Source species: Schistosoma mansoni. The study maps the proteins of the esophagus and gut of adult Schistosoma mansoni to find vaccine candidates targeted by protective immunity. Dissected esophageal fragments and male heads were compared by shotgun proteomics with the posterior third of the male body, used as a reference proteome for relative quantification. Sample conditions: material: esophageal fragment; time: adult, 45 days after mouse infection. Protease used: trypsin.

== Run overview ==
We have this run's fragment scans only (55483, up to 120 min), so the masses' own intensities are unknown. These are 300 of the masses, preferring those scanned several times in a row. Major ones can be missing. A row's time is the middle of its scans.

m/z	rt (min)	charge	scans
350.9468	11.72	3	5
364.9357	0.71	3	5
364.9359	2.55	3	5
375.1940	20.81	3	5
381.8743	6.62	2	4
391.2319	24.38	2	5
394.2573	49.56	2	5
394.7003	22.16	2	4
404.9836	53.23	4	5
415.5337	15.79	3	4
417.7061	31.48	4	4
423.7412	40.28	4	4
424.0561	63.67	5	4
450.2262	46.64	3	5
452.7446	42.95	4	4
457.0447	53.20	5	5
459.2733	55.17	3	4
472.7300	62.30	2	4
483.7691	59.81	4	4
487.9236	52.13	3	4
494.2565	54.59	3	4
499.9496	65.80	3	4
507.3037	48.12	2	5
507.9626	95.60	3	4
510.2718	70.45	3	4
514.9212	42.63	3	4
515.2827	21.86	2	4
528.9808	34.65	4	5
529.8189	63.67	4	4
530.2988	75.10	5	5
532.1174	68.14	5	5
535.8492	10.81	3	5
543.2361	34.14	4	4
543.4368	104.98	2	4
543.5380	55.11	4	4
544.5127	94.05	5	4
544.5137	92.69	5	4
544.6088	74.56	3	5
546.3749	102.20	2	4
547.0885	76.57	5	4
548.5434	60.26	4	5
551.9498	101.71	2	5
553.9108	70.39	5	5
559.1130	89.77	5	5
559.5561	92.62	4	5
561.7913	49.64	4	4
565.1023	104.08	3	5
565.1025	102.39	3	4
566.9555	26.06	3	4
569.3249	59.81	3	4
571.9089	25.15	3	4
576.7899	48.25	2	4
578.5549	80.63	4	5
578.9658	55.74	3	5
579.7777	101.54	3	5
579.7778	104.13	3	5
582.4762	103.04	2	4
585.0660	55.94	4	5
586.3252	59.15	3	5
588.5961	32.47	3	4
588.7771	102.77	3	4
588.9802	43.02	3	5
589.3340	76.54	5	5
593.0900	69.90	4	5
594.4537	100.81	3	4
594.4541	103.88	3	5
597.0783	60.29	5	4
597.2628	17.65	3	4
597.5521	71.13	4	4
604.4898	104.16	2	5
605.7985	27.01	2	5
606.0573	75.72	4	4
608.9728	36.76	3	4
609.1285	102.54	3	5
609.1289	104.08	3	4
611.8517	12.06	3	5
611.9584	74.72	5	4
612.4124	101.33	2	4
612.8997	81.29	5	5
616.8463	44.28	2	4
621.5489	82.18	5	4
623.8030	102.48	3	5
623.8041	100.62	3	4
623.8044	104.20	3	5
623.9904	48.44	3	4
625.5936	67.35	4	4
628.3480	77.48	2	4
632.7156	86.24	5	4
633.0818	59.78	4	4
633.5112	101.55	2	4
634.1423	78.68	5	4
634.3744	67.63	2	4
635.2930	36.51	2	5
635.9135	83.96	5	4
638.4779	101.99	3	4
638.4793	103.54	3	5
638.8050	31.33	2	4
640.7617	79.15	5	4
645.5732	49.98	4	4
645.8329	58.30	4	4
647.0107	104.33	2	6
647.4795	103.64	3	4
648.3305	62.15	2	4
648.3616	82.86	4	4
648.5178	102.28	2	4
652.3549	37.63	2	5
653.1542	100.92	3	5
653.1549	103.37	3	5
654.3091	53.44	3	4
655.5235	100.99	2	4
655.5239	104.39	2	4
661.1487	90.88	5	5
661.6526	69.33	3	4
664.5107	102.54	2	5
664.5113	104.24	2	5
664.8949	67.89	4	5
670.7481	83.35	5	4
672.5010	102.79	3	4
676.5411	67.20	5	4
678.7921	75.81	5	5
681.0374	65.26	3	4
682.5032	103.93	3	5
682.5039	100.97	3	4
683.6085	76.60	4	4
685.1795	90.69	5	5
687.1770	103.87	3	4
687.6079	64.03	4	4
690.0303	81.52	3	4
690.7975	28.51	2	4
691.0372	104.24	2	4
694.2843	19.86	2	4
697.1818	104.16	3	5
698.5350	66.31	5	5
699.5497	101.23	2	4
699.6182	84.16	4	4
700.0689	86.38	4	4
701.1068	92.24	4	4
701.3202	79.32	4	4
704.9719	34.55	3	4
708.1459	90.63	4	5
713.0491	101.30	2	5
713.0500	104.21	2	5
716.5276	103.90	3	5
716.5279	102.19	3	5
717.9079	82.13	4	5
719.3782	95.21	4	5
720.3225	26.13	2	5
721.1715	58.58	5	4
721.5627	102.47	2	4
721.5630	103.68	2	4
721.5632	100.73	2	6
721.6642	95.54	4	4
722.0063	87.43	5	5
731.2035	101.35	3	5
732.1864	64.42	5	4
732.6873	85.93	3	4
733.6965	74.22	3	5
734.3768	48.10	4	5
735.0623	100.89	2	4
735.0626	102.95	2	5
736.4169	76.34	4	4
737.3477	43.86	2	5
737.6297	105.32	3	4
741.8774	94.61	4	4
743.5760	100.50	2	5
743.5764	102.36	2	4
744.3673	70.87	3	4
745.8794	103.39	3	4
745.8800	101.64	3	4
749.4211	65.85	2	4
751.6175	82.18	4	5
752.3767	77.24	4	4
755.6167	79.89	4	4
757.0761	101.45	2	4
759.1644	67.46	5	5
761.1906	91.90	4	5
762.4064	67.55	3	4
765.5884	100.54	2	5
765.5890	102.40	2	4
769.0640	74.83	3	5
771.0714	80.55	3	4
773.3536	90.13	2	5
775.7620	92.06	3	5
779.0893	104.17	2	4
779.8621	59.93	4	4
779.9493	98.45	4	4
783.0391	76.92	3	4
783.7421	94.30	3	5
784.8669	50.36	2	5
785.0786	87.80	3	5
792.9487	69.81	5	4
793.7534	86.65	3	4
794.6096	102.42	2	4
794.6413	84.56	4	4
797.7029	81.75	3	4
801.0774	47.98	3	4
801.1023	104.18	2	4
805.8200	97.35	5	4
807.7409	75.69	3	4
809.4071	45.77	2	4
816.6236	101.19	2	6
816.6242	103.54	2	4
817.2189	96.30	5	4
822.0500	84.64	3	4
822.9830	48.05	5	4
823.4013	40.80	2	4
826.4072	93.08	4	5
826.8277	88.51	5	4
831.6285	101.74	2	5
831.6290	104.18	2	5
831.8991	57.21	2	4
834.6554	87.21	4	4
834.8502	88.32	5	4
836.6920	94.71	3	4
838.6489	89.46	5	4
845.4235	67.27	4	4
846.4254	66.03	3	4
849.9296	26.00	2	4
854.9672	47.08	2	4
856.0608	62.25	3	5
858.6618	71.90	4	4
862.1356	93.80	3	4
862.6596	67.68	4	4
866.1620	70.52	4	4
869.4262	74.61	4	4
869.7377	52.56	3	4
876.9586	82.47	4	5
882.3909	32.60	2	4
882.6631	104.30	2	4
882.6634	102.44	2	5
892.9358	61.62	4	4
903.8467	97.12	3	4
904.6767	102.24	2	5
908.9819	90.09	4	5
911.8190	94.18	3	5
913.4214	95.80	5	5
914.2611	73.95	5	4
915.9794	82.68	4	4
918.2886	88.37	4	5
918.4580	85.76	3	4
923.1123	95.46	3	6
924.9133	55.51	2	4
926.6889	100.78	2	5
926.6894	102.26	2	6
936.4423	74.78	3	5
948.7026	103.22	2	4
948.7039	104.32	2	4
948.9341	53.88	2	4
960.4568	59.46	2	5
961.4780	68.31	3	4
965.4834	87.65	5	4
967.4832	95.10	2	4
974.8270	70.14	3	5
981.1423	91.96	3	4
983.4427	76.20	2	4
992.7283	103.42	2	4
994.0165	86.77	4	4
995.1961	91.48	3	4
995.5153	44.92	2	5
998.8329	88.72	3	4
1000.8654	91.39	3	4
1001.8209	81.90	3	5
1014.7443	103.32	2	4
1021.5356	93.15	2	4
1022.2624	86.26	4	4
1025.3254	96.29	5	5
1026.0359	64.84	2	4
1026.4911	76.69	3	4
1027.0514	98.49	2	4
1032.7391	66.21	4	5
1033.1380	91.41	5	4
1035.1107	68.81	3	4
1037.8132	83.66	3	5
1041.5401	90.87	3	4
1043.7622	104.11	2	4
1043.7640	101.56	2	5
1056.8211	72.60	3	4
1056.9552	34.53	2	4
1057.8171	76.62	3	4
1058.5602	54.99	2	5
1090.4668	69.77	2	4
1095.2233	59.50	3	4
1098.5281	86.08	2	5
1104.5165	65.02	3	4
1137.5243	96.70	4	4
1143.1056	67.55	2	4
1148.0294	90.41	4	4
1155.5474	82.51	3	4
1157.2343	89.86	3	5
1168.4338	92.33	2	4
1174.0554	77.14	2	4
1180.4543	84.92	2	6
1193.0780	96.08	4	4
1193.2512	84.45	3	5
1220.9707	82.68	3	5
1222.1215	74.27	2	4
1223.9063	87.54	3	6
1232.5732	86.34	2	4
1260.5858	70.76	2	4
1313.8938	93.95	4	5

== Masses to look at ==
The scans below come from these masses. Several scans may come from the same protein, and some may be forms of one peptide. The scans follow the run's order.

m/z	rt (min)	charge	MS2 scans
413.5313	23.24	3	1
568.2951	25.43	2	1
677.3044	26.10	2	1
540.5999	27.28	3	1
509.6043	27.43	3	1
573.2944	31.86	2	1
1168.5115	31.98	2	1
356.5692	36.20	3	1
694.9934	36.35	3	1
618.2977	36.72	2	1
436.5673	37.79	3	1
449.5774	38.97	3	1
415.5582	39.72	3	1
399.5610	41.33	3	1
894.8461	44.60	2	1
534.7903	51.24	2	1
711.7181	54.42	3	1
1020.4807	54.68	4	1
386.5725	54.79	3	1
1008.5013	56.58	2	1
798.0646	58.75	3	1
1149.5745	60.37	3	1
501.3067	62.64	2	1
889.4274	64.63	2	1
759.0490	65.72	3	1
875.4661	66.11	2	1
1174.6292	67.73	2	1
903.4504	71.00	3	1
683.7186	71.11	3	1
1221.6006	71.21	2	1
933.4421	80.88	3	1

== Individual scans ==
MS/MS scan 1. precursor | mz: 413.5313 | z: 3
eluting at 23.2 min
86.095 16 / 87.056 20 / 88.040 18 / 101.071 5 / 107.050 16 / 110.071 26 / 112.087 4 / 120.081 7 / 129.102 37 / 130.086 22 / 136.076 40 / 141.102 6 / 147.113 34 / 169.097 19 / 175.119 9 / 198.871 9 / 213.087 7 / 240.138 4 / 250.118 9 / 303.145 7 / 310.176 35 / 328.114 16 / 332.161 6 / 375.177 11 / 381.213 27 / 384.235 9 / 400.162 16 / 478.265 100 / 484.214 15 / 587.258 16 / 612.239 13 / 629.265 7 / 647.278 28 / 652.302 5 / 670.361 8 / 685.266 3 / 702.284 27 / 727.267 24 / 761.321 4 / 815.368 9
Peptide call: NYRPDDPAYK (confidence 90%)
Marked peaks: 87.056 = a1, 88.040 = immonium D, 112.087 = immonium R-17, 129.102 = y1-18, 130.086 = y1-17, 136.076 = immonium Y, 141.102 = int PA-28, 147.113 = y1, 169.097 = int PA, 213.087 = int PD, 250.118 = a2, 310.176 = y2, 328.114 = int PDD, 332.161 = int PAY, 381.213 = y3, 478.265 = y4, 484.214 = int RPDD, 629.265 = b5-17, 761.321 = b6

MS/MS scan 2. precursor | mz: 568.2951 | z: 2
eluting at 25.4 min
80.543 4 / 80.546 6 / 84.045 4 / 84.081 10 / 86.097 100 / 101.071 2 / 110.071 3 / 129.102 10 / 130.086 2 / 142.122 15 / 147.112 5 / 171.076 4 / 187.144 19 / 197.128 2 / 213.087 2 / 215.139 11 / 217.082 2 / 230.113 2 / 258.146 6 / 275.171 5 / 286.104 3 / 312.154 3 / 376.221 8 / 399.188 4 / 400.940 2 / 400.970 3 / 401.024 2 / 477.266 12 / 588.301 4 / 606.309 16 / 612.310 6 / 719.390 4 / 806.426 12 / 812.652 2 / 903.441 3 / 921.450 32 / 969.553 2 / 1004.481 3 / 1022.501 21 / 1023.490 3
Peptide call: ITDSIETTQK (confidence 99%)
Marked peaks: 84.045 = immonium E-18, 84.081 = immonium K-17, 86.097 = immonium L/I, 101.071 = immonium Q, 129.102 = y1-18, 130.086 = y1-17, 147.112 = y1, 187.144 = a2, 197.128 = b2-18, 215.139 = b2, 217.082 = int TD, 230.113 = int TQ, 258.146 = y2-17, 275.171 = y2, 312.154 = b3-18, 376.221 = y3, 399.188 = b4-18, 477.266 = y4, 588.301 = y5-18, 606.309 = y5, 719.390 = y6, 806.426 = y7, 903.441 = y8-18, 921.450 = y8, 1004.481 = y9-18, 1022.501 = y9

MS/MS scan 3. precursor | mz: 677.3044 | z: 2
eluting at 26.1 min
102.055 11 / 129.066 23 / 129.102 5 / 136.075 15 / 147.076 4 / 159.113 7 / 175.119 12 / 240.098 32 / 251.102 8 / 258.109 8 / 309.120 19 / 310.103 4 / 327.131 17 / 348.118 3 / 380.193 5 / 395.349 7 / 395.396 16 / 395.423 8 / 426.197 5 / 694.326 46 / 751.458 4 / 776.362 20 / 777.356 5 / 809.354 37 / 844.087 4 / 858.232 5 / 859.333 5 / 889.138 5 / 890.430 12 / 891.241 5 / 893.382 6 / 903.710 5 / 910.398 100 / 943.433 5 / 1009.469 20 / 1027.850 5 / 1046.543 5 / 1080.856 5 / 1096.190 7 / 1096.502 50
Peptide call: EQSVTDSNGNFR (confidence 99%)
Marked peaks: 102.055 = a1, 175.119 = y1, 240.098 = b2-18, 258.109 = b2, 327.131 = b3-18, 426.197 = b4-18, 694.326 = y6, 809.354 = y7, 893.382 = y8-17, 910.398 = y8, 1009.469 = y9, 1096.502 = y10

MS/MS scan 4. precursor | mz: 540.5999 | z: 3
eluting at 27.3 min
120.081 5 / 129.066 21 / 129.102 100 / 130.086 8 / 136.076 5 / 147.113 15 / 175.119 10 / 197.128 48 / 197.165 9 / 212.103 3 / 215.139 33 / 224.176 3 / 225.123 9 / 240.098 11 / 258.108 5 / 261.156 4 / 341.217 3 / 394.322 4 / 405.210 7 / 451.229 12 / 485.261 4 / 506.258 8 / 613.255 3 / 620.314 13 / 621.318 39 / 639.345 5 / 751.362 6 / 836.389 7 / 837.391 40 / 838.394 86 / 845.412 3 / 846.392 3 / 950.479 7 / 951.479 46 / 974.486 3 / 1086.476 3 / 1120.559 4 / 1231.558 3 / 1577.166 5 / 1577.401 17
Peptide call: EIEQETDRITGSNK (confidence 90%)
Marked peaks: 129.102 = y1-18, 130.086 = y1-17, 147.113 = y1, 215.139 = a2, 225.123 = b2-18, 261.156 = y2, 405.210 = y4, 506.258 = y5, 974.486 = y9-17, 1120.559 = y10

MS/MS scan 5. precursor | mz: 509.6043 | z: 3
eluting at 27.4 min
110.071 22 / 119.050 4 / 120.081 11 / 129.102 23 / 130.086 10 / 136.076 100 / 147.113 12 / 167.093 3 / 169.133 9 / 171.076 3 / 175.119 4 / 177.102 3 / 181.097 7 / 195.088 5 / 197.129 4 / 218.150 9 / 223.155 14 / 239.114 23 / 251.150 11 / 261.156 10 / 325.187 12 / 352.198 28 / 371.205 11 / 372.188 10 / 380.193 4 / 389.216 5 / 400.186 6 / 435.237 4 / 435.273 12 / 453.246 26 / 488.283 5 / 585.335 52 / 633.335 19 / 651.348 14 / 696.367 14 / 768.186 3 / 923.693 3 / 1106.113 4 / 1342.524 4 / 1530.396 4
Peptide call: THITPTYQPVQNK (confidence 99%)
Marked peaks: 110.071 = immonium H, 129.102 = y1-18, 130.086 = y1-17, 136.076 = immonium Y, 147.113 = y1, 169.133 = int PV-28, 197.129 = int PV, 223.155 = int HI-28, 239.114 = b2, 251.150 = int HI, 261.156 = y2, 325.187 = int QPV, 352.198 = b3, 371.205 = y3-18, 372.188 = y3-17, 389.216 = y3, 435.237 = b4-18, 453.246 = b4, 488.283 = y4, 585.335 = y5, 633.335 = b6-18, 651.348 = b6, 696.367 = y6-17

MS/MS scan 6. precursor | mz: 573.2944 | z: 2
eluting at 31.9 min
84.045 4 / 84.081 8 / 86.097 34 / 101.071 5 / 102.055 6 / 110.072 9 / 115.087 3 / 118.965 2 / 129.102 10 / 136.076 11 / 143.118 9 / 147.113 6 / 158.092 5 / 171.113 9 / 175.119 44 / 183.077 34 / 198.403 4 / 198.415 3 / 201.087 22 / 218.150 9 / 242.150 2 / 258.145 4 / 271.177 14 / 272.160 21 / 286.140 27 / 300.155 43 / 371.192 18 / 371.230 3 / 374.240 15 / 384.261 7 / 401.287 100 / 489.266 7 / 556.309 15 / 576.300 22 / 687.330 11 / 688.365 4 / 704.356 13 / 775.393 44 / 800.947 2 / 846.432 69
Peptide call: (ac)-SAVAAQSDGVAK (confidence 99%)
Marked peaks: 84.045 = immonium Q-17, 84.081 = immonium K-17, 101.071 = immonium Q, 102.055 = a1, 129.102 = y1-18, 143.118 = int AV-28, 147.113 = y1, 171.113 = int AV, 183.077 = b2-18, 201.087 = b2, 218.150 = y2, 242.150 = int AVA, 272.160 = a3, 300.155 = b3, 371.192 = b4, 374.240 = y4, 489.266 = y5, 576.300 = y6, 687.330 = y7-17, 704.356 = y7, 775.393 = y8, 846.432 = y9

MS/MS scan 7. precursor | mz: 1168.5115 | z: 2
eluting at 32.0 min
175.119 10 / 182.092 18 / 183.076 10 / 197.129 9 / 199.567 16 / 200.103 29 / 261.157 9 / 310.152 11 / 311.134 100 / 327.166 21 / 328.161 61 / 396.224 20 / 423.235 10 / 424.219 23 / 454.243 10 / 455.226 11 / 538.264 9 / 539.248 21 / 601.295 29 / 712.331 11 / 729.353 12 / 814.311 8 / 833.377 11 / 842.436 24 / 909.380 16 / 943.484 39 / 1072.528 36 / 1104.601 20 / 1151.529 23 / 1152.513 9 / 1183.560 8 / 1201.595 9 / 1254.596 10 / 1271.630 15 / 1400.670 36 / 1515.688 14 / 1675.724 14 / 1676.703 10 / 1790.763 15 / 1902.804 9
Peptide call: none found

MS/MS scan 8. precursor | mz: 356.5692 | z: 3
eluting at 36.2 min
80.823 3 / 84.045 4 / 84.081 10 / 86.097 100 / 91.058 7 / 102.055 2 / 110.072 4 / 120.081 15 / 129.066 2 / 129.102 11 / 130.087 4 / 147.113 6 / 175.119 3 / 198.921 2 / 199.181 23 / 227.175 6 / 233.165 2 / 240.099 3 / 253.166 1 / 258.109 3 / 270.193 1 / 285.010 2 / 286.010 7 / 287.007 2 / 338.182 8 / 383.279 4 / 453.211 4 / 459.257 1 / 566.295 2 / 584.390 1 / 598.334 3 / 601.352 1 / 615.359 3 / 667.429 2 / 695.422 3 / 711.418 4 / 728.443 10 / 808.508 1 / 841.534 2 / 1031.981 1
Peptide call: LLLLRPSQK (confidence 99%)
Marked peaks: 84.045 = immonium Q-17, 84.081 = immonium K-17, 86.097 = immonium L/I, 129.102 = y1-18, 130.087 = y1-17, 147.113 = y1, 199.181 = a2, 227.175 = b2, 270.193 = int LR, 383.279 = int LLR, 459.257 = y4, 598.334 = y5-17, 615.359 = y5, 711.418 = y6-17, 728.443 = y6, 841.534 = y7

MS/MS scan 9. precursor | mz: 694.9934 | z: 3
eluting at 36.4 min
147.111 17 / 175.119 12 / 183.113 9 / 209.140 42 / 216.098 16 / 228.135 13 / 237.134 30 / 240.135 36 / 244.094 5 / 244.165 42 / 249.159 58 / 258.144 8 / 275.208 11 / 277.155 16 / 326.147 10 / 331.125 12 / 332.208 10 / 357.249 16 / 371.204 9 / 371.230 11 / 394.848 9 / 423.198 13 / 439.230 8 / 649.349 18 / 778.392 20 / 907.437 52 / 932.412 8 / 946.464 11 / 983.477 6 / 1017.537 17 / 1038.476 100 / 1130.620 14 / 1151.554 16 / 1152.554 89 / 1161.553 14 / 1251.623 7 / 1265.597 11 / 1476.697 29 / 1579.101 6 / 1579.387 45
Peptide call: LYSQDPNNLMEESSAEKK (confidence 99%)
Marked peaks: 147.111 = y1, 216.098 = int SQ, 228.135 = int NL, 240.135 = int EK-18, 244.094 = int QD, 249.159 = a2, 258.144 = int EK, 275.208 = y2, 277.155 = b2, 326.147 = int PNN, 331.125 = int SQD, 439.230 = int PNNL, 649.349 = y6, 778.392 = y7, 907.437 = y8, 932.412 = b8, 1038.476 = y9, 1151.554 = y10, 1265.597 = y11, 1476.697 = y13

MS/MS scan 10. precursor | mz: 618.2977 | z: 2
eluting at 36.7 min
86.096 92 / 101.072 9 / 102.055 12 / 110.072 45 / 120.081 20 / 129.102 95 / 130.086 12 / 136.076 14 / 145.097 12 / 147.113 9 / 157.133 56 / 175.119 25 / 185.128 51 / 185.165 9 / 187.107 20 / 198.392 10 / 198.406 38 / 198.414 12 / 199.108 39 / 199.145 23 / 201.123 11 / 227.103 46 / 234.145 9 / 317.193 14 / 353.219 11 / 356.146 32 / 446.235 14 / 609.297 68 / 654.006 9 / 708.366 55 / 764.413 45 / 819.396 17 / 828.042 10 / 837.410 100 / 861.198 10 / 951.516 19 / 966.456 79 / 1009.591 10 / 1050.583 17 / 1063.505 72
Peptide call: ATPEEVYEAAR (confidence 99%)
Marked peaks: 102.055 = immonium E, 136.076 = immonium Y, 145.097 = a2, 175.119 = y1, 317.193 = y3, 356.146 = int PEE, 446.235 = y4, 609.297 = y5, 708.366 = y6, 819.396 = y7-18, 837.410 = y7, 966.456 = y8, 1063.505 = y9

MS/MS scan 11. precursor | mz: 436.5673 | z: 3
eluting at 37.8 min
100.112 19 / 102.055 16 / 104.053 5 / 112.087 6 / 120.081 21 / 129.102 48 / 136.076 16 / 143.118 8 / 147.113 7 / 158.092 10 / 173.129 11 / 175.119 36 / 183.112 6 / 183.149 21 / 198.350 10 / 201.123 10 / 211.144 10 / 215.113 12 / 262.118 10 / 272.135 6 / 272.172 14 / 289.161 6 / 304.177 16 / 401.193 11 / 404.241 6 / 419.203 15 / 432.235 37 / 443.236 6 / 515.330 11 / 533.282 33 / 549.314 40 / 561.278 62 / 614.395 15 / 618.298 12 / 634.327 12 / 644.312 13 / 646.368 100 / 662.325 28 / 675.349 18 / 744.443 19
Peptide call: LSGVSSMPTTSIK (confidence 70%)
Marked peaks: 104.053 = immonium M, 129.102 = y1-18, 147.113 = y1, 173.129 = a2, 183.112 = b2-18, 201.123 = b2, 549.314 = y5, 634.327 = a7, 644.312 = b7-18, 646.368 = y6, 662.325 = b7

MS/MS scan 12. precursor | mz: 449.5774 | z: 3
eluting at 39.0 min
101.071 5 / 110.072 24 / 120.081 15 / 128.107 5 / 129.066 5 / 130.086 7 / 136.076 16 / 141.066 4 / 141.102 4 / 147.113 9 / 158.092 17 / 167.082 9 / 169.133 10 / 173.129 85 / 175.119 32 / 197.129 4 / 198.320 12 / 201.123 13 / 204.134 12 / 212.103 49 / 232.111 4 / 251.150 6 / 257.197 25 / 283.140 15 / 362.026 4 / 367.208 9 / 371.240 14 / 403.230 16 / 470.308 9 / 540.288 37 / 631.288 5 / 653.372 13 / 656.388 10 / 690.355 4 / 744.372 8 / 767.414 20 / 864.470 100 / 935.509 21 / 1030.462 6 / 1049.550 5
Peptide call: SLPNAPNIHIDR (confidence 99%)
Marked peaks: 110.072 = immonium H, 158.092 = y1-17, 173.129 = a2, 175.119 = y1, 201.123 = b2, 212.103 = int PN, 251.150 = int IH, 283.140 = int PNA, 403.230 = y3, 540.288 = y4, 653.372 = y5, 690.355 = int PNIHID, 767.414 = y6, 864.470 = y7, 935.509 = y8, 1049.550 = y9

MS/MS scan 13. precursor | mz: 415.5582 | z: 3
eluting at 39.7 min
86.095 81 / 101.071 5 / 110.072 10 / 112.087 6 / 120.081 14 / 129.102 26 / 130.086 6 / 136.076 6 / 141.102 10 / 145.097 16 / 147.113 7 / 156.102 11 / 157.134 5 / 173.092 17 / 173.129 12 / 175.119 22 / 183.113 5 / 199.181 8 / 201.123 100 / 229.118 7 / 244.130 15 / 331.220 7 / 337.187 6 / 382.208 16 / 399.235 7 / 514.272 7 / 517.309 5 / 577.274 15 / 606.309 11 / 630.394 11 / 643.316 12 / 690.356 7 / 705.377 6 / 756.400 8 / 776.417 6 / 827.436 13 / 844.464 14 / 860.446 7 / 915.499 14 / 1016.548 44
Peptide call: DITAALEAERR (confidence 99%)
Marked peaks: 86.095 = immonium L/I, 112.087 = immonium R-17, 145.097 = int TA-28, 173.092 = int TA, 175.119 = y1, 201.123 = a2, 229.118 = b2, 244.130 = int TAA, 331.220 = y2, 514.272 = y4-17, 643.316 = y5-17, 756.400 = y6-17, 827.436 = y7-17, 844.464 = y7, 915.499 = y8, 1016.548 = y9
Another precursor seems to contribute: KGVNLPGAHVDLPAVSEKDK (5+), giving 147.113 = y1, 399.235 = b4, 606.309 = y5, 705.377 = y6, 776.417 = y7

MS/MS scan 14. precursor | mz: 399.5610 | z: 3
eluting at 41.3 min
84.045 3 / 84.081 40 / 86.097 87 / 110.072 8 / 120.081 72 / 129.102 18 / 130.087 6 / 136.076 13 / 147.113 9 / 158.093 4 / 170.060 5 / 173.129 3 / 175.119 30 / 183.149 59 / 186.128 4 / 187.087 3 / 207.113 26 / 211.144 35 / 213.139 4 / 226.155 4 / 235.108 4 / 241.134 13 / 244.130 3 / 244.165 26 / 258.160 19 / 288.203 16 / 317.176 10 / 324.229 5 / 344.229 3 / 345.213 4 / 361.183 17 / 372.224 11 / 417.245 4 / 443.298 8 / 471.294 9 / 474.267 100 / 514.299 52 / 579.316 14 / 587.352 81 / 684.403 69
Peptide call: KSGVVFSFTPK (confidence 99%)
Marked peaks: 84.081 = immonium K-17, 120.081 = immonium F, 129.102 = y1-18, 130.087 = y1-17, 147.113 = y1, 226.155 = y2-18, 244.130 = int SGV, 244.165 = y2, 344.229 = a4, 345.213 = y3, 372.224 = b4, 443.298 = a5, 471.294 = b5, 474.267 = y4-18, 579.316 = y5

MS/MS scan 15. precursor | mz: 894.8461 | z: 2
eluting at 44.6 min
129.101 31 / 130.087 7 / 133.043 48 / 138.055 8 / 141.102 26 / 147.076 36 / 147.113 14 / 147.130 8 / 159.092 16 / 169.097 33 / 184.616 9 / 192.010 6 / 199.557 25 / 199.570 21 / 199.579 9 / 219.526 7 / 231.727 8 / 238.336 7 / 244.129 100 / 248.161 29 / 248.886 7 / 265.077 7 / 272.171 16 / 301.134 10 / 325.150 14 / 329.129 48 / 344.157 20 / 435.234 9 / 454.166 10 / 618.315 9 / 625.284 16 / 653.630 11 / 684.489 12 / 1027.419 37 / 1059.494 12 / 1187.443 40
Peptide call: none found

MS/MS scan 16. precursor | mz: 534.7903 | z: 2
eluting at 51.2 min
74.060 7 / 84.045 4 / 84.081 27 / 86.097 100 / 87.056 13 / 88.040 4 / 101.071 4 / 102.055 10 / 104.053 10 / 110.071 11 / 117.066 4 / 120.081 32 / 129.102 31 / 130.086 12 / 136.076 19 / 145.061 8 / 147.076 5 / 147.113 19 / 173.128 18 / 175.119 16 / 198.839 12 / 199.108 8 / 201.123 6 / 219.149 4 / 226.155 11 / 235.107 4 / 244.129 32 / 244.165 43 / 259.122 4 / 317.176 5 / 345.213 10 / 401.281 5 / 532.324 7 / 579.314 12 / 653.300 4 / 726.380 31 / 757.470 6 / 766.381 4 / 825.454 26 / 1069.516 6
Compared with scan 14, this peptide measures about 128.10 Da lighter. Recurring here: that scan's y1, y2, y3 and y5. Shifted by that mass: that scan's b4 to 244.129 (b3 here).
Peptide call: SGVVFSFTPK (confidence 99%)
Marked peaks: 74.060 = immonium T, 84.081 = immonium K-17, 117.066 = a2, 120.081 = immonium F, 129.102 = y1-18, 130.086 = y1-17, 145.061 = b2, 147.113 = y1, 226.155 = y2-18, 244.129 = b3, 244.165 = y2, 345.213 = y3, 579.314 = y5, 726.380 = y6, 825.454 = y7

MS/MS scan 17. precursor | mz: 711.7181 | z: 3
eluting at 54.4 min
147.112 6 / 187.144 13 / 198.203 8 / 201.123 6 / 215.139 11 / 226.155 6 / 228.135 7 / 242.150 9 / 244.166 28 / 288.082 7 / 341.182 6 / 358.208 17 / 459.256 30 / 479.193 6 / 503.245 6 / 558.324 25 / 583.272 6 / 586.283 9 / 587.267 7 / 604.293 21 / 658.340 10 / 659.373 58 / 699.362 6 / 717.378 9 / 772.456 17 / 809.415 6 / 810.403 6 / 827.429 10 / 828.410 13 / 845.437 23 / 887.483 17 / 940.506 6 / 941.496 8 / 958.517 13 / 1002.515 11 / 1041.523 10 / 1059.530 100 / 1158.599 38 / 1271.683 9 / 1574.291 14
Peptide call: none found

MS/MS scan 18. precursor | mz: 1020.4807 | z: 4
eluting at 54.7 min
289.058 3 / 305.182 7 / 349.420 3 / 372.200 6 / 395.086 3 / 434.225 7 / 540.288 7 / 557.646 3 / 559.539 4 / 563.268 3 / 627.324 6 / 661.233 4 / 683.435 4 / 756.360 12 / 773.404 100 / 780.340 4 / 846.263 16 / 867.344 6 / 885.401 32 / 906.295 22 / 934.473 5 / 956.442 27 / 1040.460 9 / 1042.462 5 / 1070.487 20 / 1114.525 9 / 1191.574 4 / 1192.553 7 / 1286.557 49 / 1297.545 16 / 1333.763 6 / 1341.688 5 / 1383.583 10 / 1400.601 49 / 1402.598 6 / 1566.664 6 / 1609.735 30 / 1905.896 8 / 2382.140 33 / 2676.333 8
Peptide call: SRQPASEEANTDNPSIGDNDLDANLLARPEDPLEEASK (confidence 90%)
Marked peaks: 305.182 = y3, 372.200 = b3, 434.225 = y4, 540.288 = b5, 563.268 = y5, 627.324 = b6, 756.360 = b7, 773.404 = y7, 885.401 = b8, 934.473 = y17^2, 956.442 = b9, 1070.487 = b10, 1114.525 = y10, 1191.574 = y22^2, 1286.557 = b12, 1383.583 = b13-17, 1400.601 = b13, 1566.664 = b15-18, 2382.140 = y22

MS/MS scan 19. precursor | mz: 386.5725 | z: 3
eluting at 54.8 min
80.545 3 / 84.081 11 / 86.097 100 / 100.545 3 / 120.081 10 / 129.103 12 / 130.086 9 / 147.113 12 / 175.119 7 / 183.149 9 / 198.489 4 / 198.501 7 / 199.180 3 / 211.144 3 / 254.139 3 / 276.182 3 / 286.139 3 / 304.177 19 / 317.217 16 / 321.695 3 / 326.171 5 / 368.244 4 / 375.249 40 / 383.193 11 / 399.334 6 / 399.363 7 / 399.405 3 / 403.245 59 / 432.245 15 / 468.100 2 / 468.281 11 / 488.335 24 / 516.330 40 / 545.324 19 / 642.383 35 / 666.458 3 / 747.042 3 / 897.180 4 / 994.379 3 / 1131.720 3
Peptide call: RFVLPLDGLK (confidence 99%)
Marked peaks: 84.081 = immonium K-17, 86.097 = immonium L/I, 120.081 = immonium F, 129.103 = y1-18, 130.086 = y1-17, 147.113 = y1, 183.149 = int LP-28, 211.144 = int LP, 276.182 = a2, 286.139 = int LDG, 304.177 = b2, 317.217 = y3, 321.695 = y6^2, 326.171 = int PLD, 375.249 = a3, 383.193 = int PLDG, 403.245 = b3, 432.245 = y4, 488.335 = a4, 516.330 = b4, 545.324 = y5, 642.383 = y6

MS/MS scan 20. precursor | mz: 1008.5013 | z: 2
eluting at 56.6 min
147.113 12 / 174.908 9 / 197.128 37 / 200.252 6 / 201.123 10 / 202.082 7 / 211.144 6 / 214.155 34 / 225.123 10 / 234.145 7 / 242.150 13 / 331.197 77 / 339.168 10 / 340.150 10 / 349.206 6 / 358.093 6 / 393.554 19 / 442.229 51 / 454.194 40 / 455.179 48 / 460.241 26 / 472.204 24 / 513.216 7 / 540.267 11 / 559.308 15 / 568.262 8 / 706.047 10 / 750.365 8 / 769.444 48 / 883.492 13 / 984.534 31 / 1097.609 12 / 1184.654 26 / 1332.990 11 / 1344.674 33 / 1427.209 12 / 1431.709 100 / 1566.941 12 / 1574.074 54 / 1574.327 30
Peptide call: QIDDISC(cam)SLTNPIVEPSK (confidence 99%)
Marked peaks: 147.113 = y1, 201.123 = int IS, 211.144 = int PI, 214.155 = a2, 225.123 = b2-17, 234.145 = y2, 242.150 = b2, 331.197 = y3, 339.168 = b3-18, 340.150 = b3-17, 442.229 = y4-18, 454.194 = b4-18, 455.179 = b4-17, 460.241 = y4, 472.204 = b4, 559.308 = y5, 568.262 = b5-17, 769.444 = y7, 883.492 = y8, 984.534 = y9, 1097.609 = y10, 1184.654 = y11, 1344.674 = y12, 1431.709 = y13

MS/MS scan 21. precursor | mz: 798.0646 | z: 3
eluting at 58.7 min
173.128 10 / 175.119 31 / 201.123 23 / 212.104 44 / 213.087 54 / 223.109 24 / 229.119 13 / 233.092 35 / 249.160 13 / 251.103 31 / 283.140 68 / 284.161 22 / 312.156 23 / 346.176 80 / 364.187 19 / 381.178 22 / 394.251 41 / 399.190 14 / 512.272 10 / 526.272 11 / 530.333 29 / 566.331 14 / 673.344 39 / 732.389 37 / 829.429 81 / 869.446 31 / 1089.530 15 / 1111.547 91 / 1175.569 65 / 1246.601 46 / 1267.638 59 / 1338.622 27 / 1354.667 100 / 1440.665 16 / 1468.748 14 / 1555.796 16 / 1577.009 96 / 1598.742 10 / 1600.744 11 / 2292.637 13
Peptide call: YSLYPDVSLSGVNQHSDEILR (confidence 90%)
Marked peaks: 173.128 = int SL-28, 175.119 = y1, 201.123 = int SL, 213.087 = int PD, 223.109 = a2, 233.092 = b2-18, 251.103 = b2, 312.156 = int PDV, 346.176 = b3-18, 364.187 = b3, 399.190 = int PDVS, 512.272 = int PDVSL, 530.333 = y4, 732.389 = y6, 869.446 = y7, 1111.547 = y9, 1267.638 = y11, 1354.667 = y12

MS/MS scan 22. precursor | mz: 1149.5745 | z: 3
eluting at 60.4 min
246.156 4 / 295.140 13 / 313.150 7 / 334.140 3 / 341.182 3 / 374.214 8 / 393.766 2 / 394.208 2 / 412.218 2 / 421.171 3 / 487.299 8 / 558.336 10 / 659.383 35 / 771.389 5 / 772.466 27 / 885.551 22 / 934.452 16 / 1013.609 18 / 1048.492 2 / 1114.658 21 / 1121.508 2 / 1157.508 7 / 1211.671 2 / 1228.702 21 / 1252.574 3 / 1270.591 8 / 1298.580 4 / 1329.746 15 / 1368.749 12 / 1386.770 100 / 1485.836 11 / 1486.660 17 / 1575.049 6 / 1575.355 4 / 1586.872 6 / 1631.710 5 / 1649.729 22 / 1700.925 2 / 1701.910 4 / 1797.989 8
Peptide call: TSYSYNPDKTITDYPNTVGTNTQLITALQAR (confidence 75%)
Marked peaks: 246.156 = y2, 295.140 = int PNT-18, 313.150 = int PNT, 334.140 = b3-18, 341.182 = int PDK, 374.214 = y3, 412.218 = int PNTV, 421.171 = b4-18, 487.299 = y4, 558.336 = y5, 659.383 = y6, 772.466 = y7, 885.551 = y8, 1013.609 = y9, 1114.658 = y10, 1157.508 = b10, 1211.671 = y11-17, 1228.702 = y11, 1252.574 = b11-18, 1270.591 = b11, 1329.746 = y12, 1368.749 = y13-18, 1386.770 = y13, 1485.836 = y14, 1486.660 = b13, 1586.872 = y15, 1631.710 = b14-18, 1649.729 = b14, 1700.925 = y16, 1797.989 = y17

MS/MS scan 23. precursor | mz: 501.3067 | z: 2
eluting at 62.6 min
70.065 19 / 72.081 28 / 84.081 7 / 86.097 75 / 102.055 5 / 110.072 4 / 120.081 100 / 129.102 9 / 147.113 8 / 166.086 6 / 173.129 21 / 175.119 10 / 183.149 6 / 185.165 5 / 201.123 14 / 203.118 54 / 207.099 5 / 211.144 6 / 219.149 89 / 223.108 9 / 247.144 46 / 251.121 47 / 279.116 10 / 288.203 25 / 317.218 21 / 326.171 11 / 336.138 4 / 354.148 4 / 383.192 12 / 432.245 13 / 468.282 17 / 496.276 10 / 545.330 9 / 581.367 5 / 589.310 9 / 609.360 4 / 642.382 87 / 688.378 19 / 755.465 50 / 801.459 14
Compared with scan 19, the neutral mass is about 156.10 Da lighter. The peaks in common include that scan's y1, y3, y4, y5 and y6. Moved by the same mass: that scan's b3 to 247.144 (b2 here).
Peptide call: FVLPLDGLK (confidence 99%)
Marked peaks: 70.065 = immonium P, 72.081 = immonium V, 84.081 = immonium K-17, 86.097 = immonium L/I, 120.081 = immonium F, 129.102 = y1-18, 147.113 = y1, 183.149 = int LP-28, 211.144 = int LP, 219.149 = a2, 247.144 = b2, 317.218 = y3, 326.171 = int PLD, 383.192 = int PLDG, 432.245 = y4, 496.276 = int PLDGL, 545.330 = y5, 642.382 = y6, 755.465 = y7

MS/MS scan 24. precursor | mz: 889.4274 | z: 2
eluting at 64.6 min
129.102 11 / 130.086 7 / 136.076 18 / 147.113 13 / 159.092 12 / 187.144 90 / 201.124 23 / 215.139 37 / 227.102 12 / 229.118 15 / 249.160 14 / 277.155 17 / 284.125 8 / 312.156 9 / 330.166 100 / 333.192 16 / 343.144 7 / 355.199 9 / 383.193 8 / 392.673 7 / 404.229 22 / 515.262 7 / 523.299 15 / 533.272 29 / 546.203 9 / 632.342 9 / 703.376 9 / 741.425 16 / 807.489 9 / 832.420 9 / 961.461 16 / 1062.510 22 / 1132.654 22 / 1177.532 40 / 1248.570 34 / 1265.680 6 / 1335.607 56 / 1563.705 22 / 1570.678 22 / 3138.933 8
Peptide call: TLDLSADTEEAVEAWK (confidence 99%)
Marked peaks: 129.102 = y1-18, 130.086 = y1-17, 147.113 = y1, 159.092 = immonium W, 187.144 = a2, 201.124 = int LS, 215.139 = b2, 229.118 = int LD, 312.156 = b3-18, 330.166 = b3, 333.192 = y2, 404.229 = y3, 515.262 = y4-18, 533.272 = y4, 632.342 = y5, 703.376 = y6, 832.420 = y7, 961.461 = y8, 1062.510 = y9, 1177.532 = y10, 1248.570 = y11, 1335.607 = y12, 1563.705 = y14

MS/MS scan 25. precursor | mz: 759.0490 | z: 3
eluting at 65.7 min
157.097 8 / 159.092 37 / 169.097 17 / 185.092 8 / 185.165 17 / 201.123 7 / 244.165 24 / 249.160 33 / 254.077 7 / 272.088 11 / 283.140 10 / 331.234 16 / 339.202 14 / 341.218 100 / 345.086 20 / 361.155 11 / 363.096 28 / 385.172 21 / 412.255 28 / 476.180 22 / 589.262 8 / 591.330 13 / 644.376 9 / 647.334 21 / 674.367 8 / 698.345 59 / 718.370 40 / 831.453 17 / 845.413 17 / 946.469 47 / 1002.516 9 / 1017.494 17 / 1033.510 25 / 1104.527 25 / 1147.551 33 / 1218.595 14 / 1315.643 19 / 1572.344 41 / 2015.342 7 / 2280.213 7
Peptide call: DSC(cam)LILAVSPANSDLANSDALK with an M+1 precursor (confidence 99%)
Marked peaks: 283.140 = int PAN, 331.234 = y3, 345.086 = b3-18, 361.155 = int SC(cam)L, 363.096 = b3, 476.180 = b4, 589.262 = b5, 647.334 = y6, 718.370 = y7, 831.453 = y8, 1033.510 = y10, 1147.551 = y11, 1218.595 = y12, 1315.643 = y13

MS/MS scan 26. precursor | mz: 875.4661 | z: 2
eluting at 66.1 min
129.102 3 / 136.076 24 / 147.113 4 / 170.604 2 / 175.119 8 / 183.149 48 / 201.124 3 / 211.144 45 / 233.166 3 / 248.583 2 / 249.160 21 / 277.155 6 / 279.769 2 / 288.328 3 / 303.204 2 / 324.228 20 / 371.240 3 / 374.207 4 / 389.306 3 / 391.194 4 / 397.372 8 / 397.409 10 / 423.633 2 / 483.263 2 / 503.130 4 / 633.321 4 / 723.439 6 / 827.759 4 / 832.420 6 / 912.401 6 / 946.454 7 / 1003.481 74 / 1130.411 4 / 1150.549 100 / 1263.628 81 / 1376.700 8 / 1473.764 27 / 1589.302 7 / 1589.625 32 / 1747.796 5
Peptide call: YLPILFGNAQIESER (confidence 99%)
Marked peaks: 136.076 = immonium Y, 175.119 = y1, 183.149 = int LP-28, 211.144 = int LP, 249.160 = a2, 277.155 = b2, 324.228 = int LPI, 374.207 = b3, 391.194 = y3, 633.321 = y5, 832.420 = y7, 946.454 = y8, 1003.481 = y9, 1150.549 = y10, 1263.628 = y11, 1473.764 = y13

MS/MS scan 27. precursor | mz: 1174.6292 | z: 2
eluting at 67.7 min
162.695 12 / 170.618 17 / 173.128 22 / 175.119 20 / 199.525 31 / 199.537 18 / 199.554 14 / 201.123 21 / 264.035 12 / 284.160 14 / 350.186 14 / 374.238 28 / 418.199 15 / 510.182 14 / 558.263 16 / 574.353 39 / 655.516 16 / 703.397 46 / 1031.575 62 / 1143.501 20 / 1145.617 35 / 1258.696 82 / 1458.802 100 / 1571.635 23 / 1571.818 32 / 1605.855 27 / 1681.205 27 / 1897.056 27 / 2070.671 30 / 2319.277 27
Peptide call: TVTANQQFSILNSQIESLNIK (confidence 90%)
Marked peaks: 173.128 = a2, 201.123 = b2, 284.160 = b3-18, 374.238 = y3, 574.353 = y5, 703.397 = y6, 1031.575 = y9, 1145.617 = y10, 1258.696 = y11, 1458.802 = y13

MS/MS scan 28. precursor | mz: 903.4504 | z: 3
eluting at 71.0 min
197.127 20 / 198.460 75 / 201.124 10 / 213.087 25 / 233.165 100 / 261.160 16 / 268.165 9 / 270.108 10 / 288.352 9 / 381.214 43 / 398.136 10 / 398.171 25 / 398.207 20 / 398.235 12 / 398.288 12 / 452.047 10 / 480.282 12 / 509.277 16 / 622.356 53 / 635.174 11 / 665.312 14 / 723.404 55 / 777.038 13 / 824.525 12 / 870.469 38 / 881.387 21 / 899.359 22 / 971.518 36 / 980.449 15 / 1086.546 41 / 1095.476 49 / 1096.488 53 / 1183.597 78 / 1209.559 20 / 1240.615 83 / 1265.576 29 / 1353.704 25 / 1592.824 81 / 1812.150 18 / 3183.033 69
Peptide call: FLPVAMEHTDVDLGPDTFTLQSFK (confidence 90%)
Marked peaks: 197.127 = int PV, 213.087 = int PD, 233.165 = a2, 261.160 = b2, 268.165 = int PVA, 270.108 = int GPD, 381.214 = y3, 509.277 = y4, 622.356 = y5, 665.312 = int PVAMEH, 723.404 = y6, 870.469 = y7, 971.518 = y8, 1086.546 = y9, 1183.597 = y10, 1240.615 = b11, 1353.704 = y12

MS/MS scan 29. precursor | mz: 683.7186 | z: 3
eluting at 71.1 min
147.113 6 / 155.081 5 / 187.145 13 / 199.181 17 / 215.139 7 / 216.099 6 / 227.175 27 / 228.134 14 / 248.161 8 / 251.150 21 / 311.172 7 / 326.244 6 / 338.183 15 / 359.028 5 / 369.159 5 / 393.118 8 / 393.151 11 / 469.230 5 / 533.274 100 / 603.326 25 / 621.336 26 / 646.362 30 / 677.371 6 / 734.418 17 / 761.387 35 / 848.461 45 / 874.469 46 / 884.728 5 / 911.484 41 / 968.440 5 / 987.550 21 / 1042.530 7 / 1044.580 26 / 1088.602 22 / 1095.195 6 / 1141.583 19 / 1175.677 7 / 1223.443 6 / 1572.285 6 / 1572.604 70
Peptide call: IHSPSVLNLTLIDLPGMTK (confidence 99%)
Marked peaks: 147.113 = y1, 155.081 = int PG, 187.145 = int LT-28, 199.181 = int LI-28, 215.139 = int LT, 227.175 = int LI, 228.134 = int LN, 248.161 = y2, 251.150 = b2, 311.172 = b6^2, 338.183 = b3, 533.274 = y5, 603.326 = b6-18, 621.336 = b6, 646.362 = y6, 734.418 = b7, 761.387 = y7, 848.461 = b8, 874.469 = y8, 987.550 = y9, 1044.580 = b10-18, 1088.602 = y10, 1175.677 = b11

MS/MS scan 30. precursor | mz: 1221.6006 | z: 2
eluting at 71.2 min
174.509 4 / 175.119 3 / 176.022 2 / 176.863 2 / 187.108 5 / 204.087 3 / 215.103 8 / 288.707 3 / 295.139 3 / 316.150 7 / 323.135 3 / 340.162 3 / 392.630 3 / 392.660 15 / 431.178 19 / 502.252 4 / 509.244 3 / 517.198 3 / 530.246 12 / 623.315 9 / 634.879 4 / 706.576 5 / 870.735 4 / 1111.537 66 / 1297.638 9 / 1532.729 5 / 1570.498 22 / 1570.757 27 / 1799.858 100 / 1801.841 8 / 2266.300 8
Peptide call: DVTDVLPNGAYSVPLYDEGVYR (confidence 90%)
Marked peaks: 175.119 = y1, 187.108 = a2, 215.103 = b2, 316.150 = b3, 340.162 = int PNGA, 431.178 = b4, 502.252 = a5, 530.246 = b5, 623.315 = y5, 1111.537 = y9, 1297.638 = y11, 1570.757 = y14-18, 1799.858 = y16

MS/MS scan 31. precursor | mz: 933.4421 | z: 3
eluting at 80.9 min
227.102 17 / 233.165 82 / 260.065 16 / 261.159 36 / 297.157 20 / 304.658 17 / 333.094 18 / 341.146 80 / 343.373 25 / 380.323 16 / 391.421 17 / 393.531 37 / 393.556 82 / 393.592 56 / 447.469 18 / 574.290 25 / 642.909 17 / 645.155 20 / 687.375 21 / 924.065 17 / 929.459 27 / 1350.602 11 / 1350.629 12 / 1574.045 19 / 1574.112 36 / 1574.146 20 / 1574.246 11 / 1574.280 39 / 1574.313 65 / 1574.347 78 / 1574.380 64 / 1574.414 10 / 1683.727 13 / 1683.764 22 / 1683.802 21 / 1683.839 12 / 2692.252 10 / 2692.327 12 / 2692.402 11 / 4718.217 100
Peptide call: LFSEWPENISFVQEYNEIFNHR (confidence 60%)
Marked peaks: 233.165 = a2, 261.159 = b2, 929.459 = y7, 1350.629 = b11

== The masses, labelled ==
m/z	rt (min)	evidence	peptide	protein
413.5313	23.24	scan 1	NYRPDDPAYK	dynamin GTPase (A0A3Q0KLH5)
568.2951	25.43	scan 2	ITDSIETTQK	Putative prefoldin subunit (G4VL14)
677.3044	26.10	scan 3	EQSVTDSNGNFR	Putative carboxypeptidase regulatory region-containing (A0A3Q0KNW9)
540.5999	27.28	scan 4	EIEQETDRITGSNK	dynamin GTPase (A0A3Q0KLH5)
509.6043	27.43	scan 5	THITPTYQPVQNK	TBC1 domain family member 23 (A0A3Q0KTG0)
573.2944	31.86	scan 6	(ac)-SAVAAQSDGVAK	V-type proton ATPase subunit G (G4VCG8)
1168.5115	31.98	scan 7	unassigned	-
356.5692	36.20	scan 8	LLLLRPSQK	N-terminal acetlytransferase-related (G4VJK0)
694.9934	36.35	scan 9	LYSQDPNNLMEESSAEKK	dynamin GTPase (A0A3Q0KLH5)
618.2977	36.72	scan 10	ATPEEVYEAAR	Iron-sulfur clusters transporter ABCB7, mitochondrial (G4VLR8)
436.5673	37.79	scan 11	LSGVSSMPTTSIK (uncertain)	TBC1 domain family member 23 (A0A3Q0KTG0), if the peptide is right
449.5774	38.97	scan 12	SLPNAPNIHIDR	Iron-sulfur clusters transporter ABCB7, mitochondrial (G4VLR8)
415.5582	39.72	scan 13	DITAALEAERR	dynamin GTPase (A0A3Q0KLH5)
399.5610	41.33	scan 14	KSGVVFSFTPK	Putative carboxypeptidase regulatory region-containing (A0A3Q0KNW9)
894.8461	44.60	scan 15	unassigned	-
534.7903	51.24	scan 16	SGVVFSFTPK	Putative carboxypeptidase regulatory region-containing (A0A3Q0KNW9)
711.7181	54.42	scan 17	unassigned	-
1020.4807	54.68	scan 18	SRQPASEEANTDNPSIGDNDLDANLLARPEDPLEEASK	N-terminal acetlytransferase-related (G4VJK0)
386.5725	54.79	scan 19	RFVLPLDGLK	dynamin GTPase (A0A3Q0KLH5)
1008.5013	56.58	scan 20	QIDDISC(cam)SLTNPIVEPSK	Putative carboxypeptidase regulatory region-containing (A0A3Q0KNW9)
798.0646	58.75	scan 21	YSLYPDVSLSGVNQHSDEILR	Putative carboxypeptidase regulatory region-containing (A0A3Q0KNW9)
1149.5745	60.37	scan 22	TSYSYNPDKTITDYPNTVGTNTQLITALQAR (uncertain)	-
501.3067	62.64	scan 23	FVLPLDGLK	dynamin GTPase (A0A3Q0KLH5)
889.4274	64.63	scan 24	TLDLSADTEEAVEAWK	dynamin GTPase (A0A3Q0KLH5)
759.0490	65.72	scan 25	DSC(cam)LILAVSPANSDLANSDALK with an M+1 precursor	dynamin GTPase (A0A3Q0KLH5)
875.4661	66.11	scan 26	YLPILFGNAQIESER	TBC1 domain family member 23 (A0A3Q0KTG0)
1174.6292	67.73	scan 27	TVTANQQFSILNSQIESLNIK	Putative prefoldin subunit (G4VL14)
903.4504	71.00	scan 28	FLPVAMEHTDVDLGPDTFTLQSFK	Putative carboxypeptidase regulatory region-containing (A0A3Q0KNW9)
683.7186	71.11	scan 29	IHSPSVLNLTLIDLPGMTK	dynamin GTPase (A0A3Q0KLH5)
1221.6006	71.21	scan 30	DVTDVLPNGAYSVPLYDEGVYR	Putative carboxypeptidase regulatory region-containing (A0A3Q0KNW9)
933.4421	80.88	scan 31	LFSEWPENISFVQEYNEIFNHR (uncertain)	N-terminal acetlytransferase-related (G4VJK0), if the peptide is right

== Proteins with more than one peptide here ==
- Scans 1, 4, 9, 13, 19, 23, 24, 25 and 29: 9 peptides of dynamin GTPase (A0A3Q0KLH5). These scans cover residues 102-115, 126-144, 169-190, 249-259, 318-327, 559-568, 600-615 and 699-716 of its 948 residues.
- Scans 2 and 27: 2 peptides of Putative prefoldin subunit (G4VL14). These scans cover residues 17-37 and 84-93 of its 118 residues.
- Scans 3, 14, 16, 20, 21, 28 and 30: 7 peptides of Putative carboxypeptidase regulatory region-containing (A0A3Q0KNW9). These scans cover residues 60-81, 300-334, 470-490, 850-867 and 1185-1196 of its 1373 residues.
- Scans 5 and 26: 2 peptides of TBC1 domain family member 23 (A0A3Q0KTG0). These scans cover residues 312-326 and 573-585 of its 841 residues. Scan 11 may belong here too.
- Scans 8 and 18: 2 peptides of N-terminal acetlytransferase-related (G4VJK0). These scans cover residues 144-152 and 636-673 of its 950 residues. Scan 31 may belong here too.
- Scans 10 and 12: 2 peptides of Iron-sulfur clusters transporter ABCB7, mitochondrial (G4VLR8). These scans cover residues 447-458 and 574-584 of its 745 residues.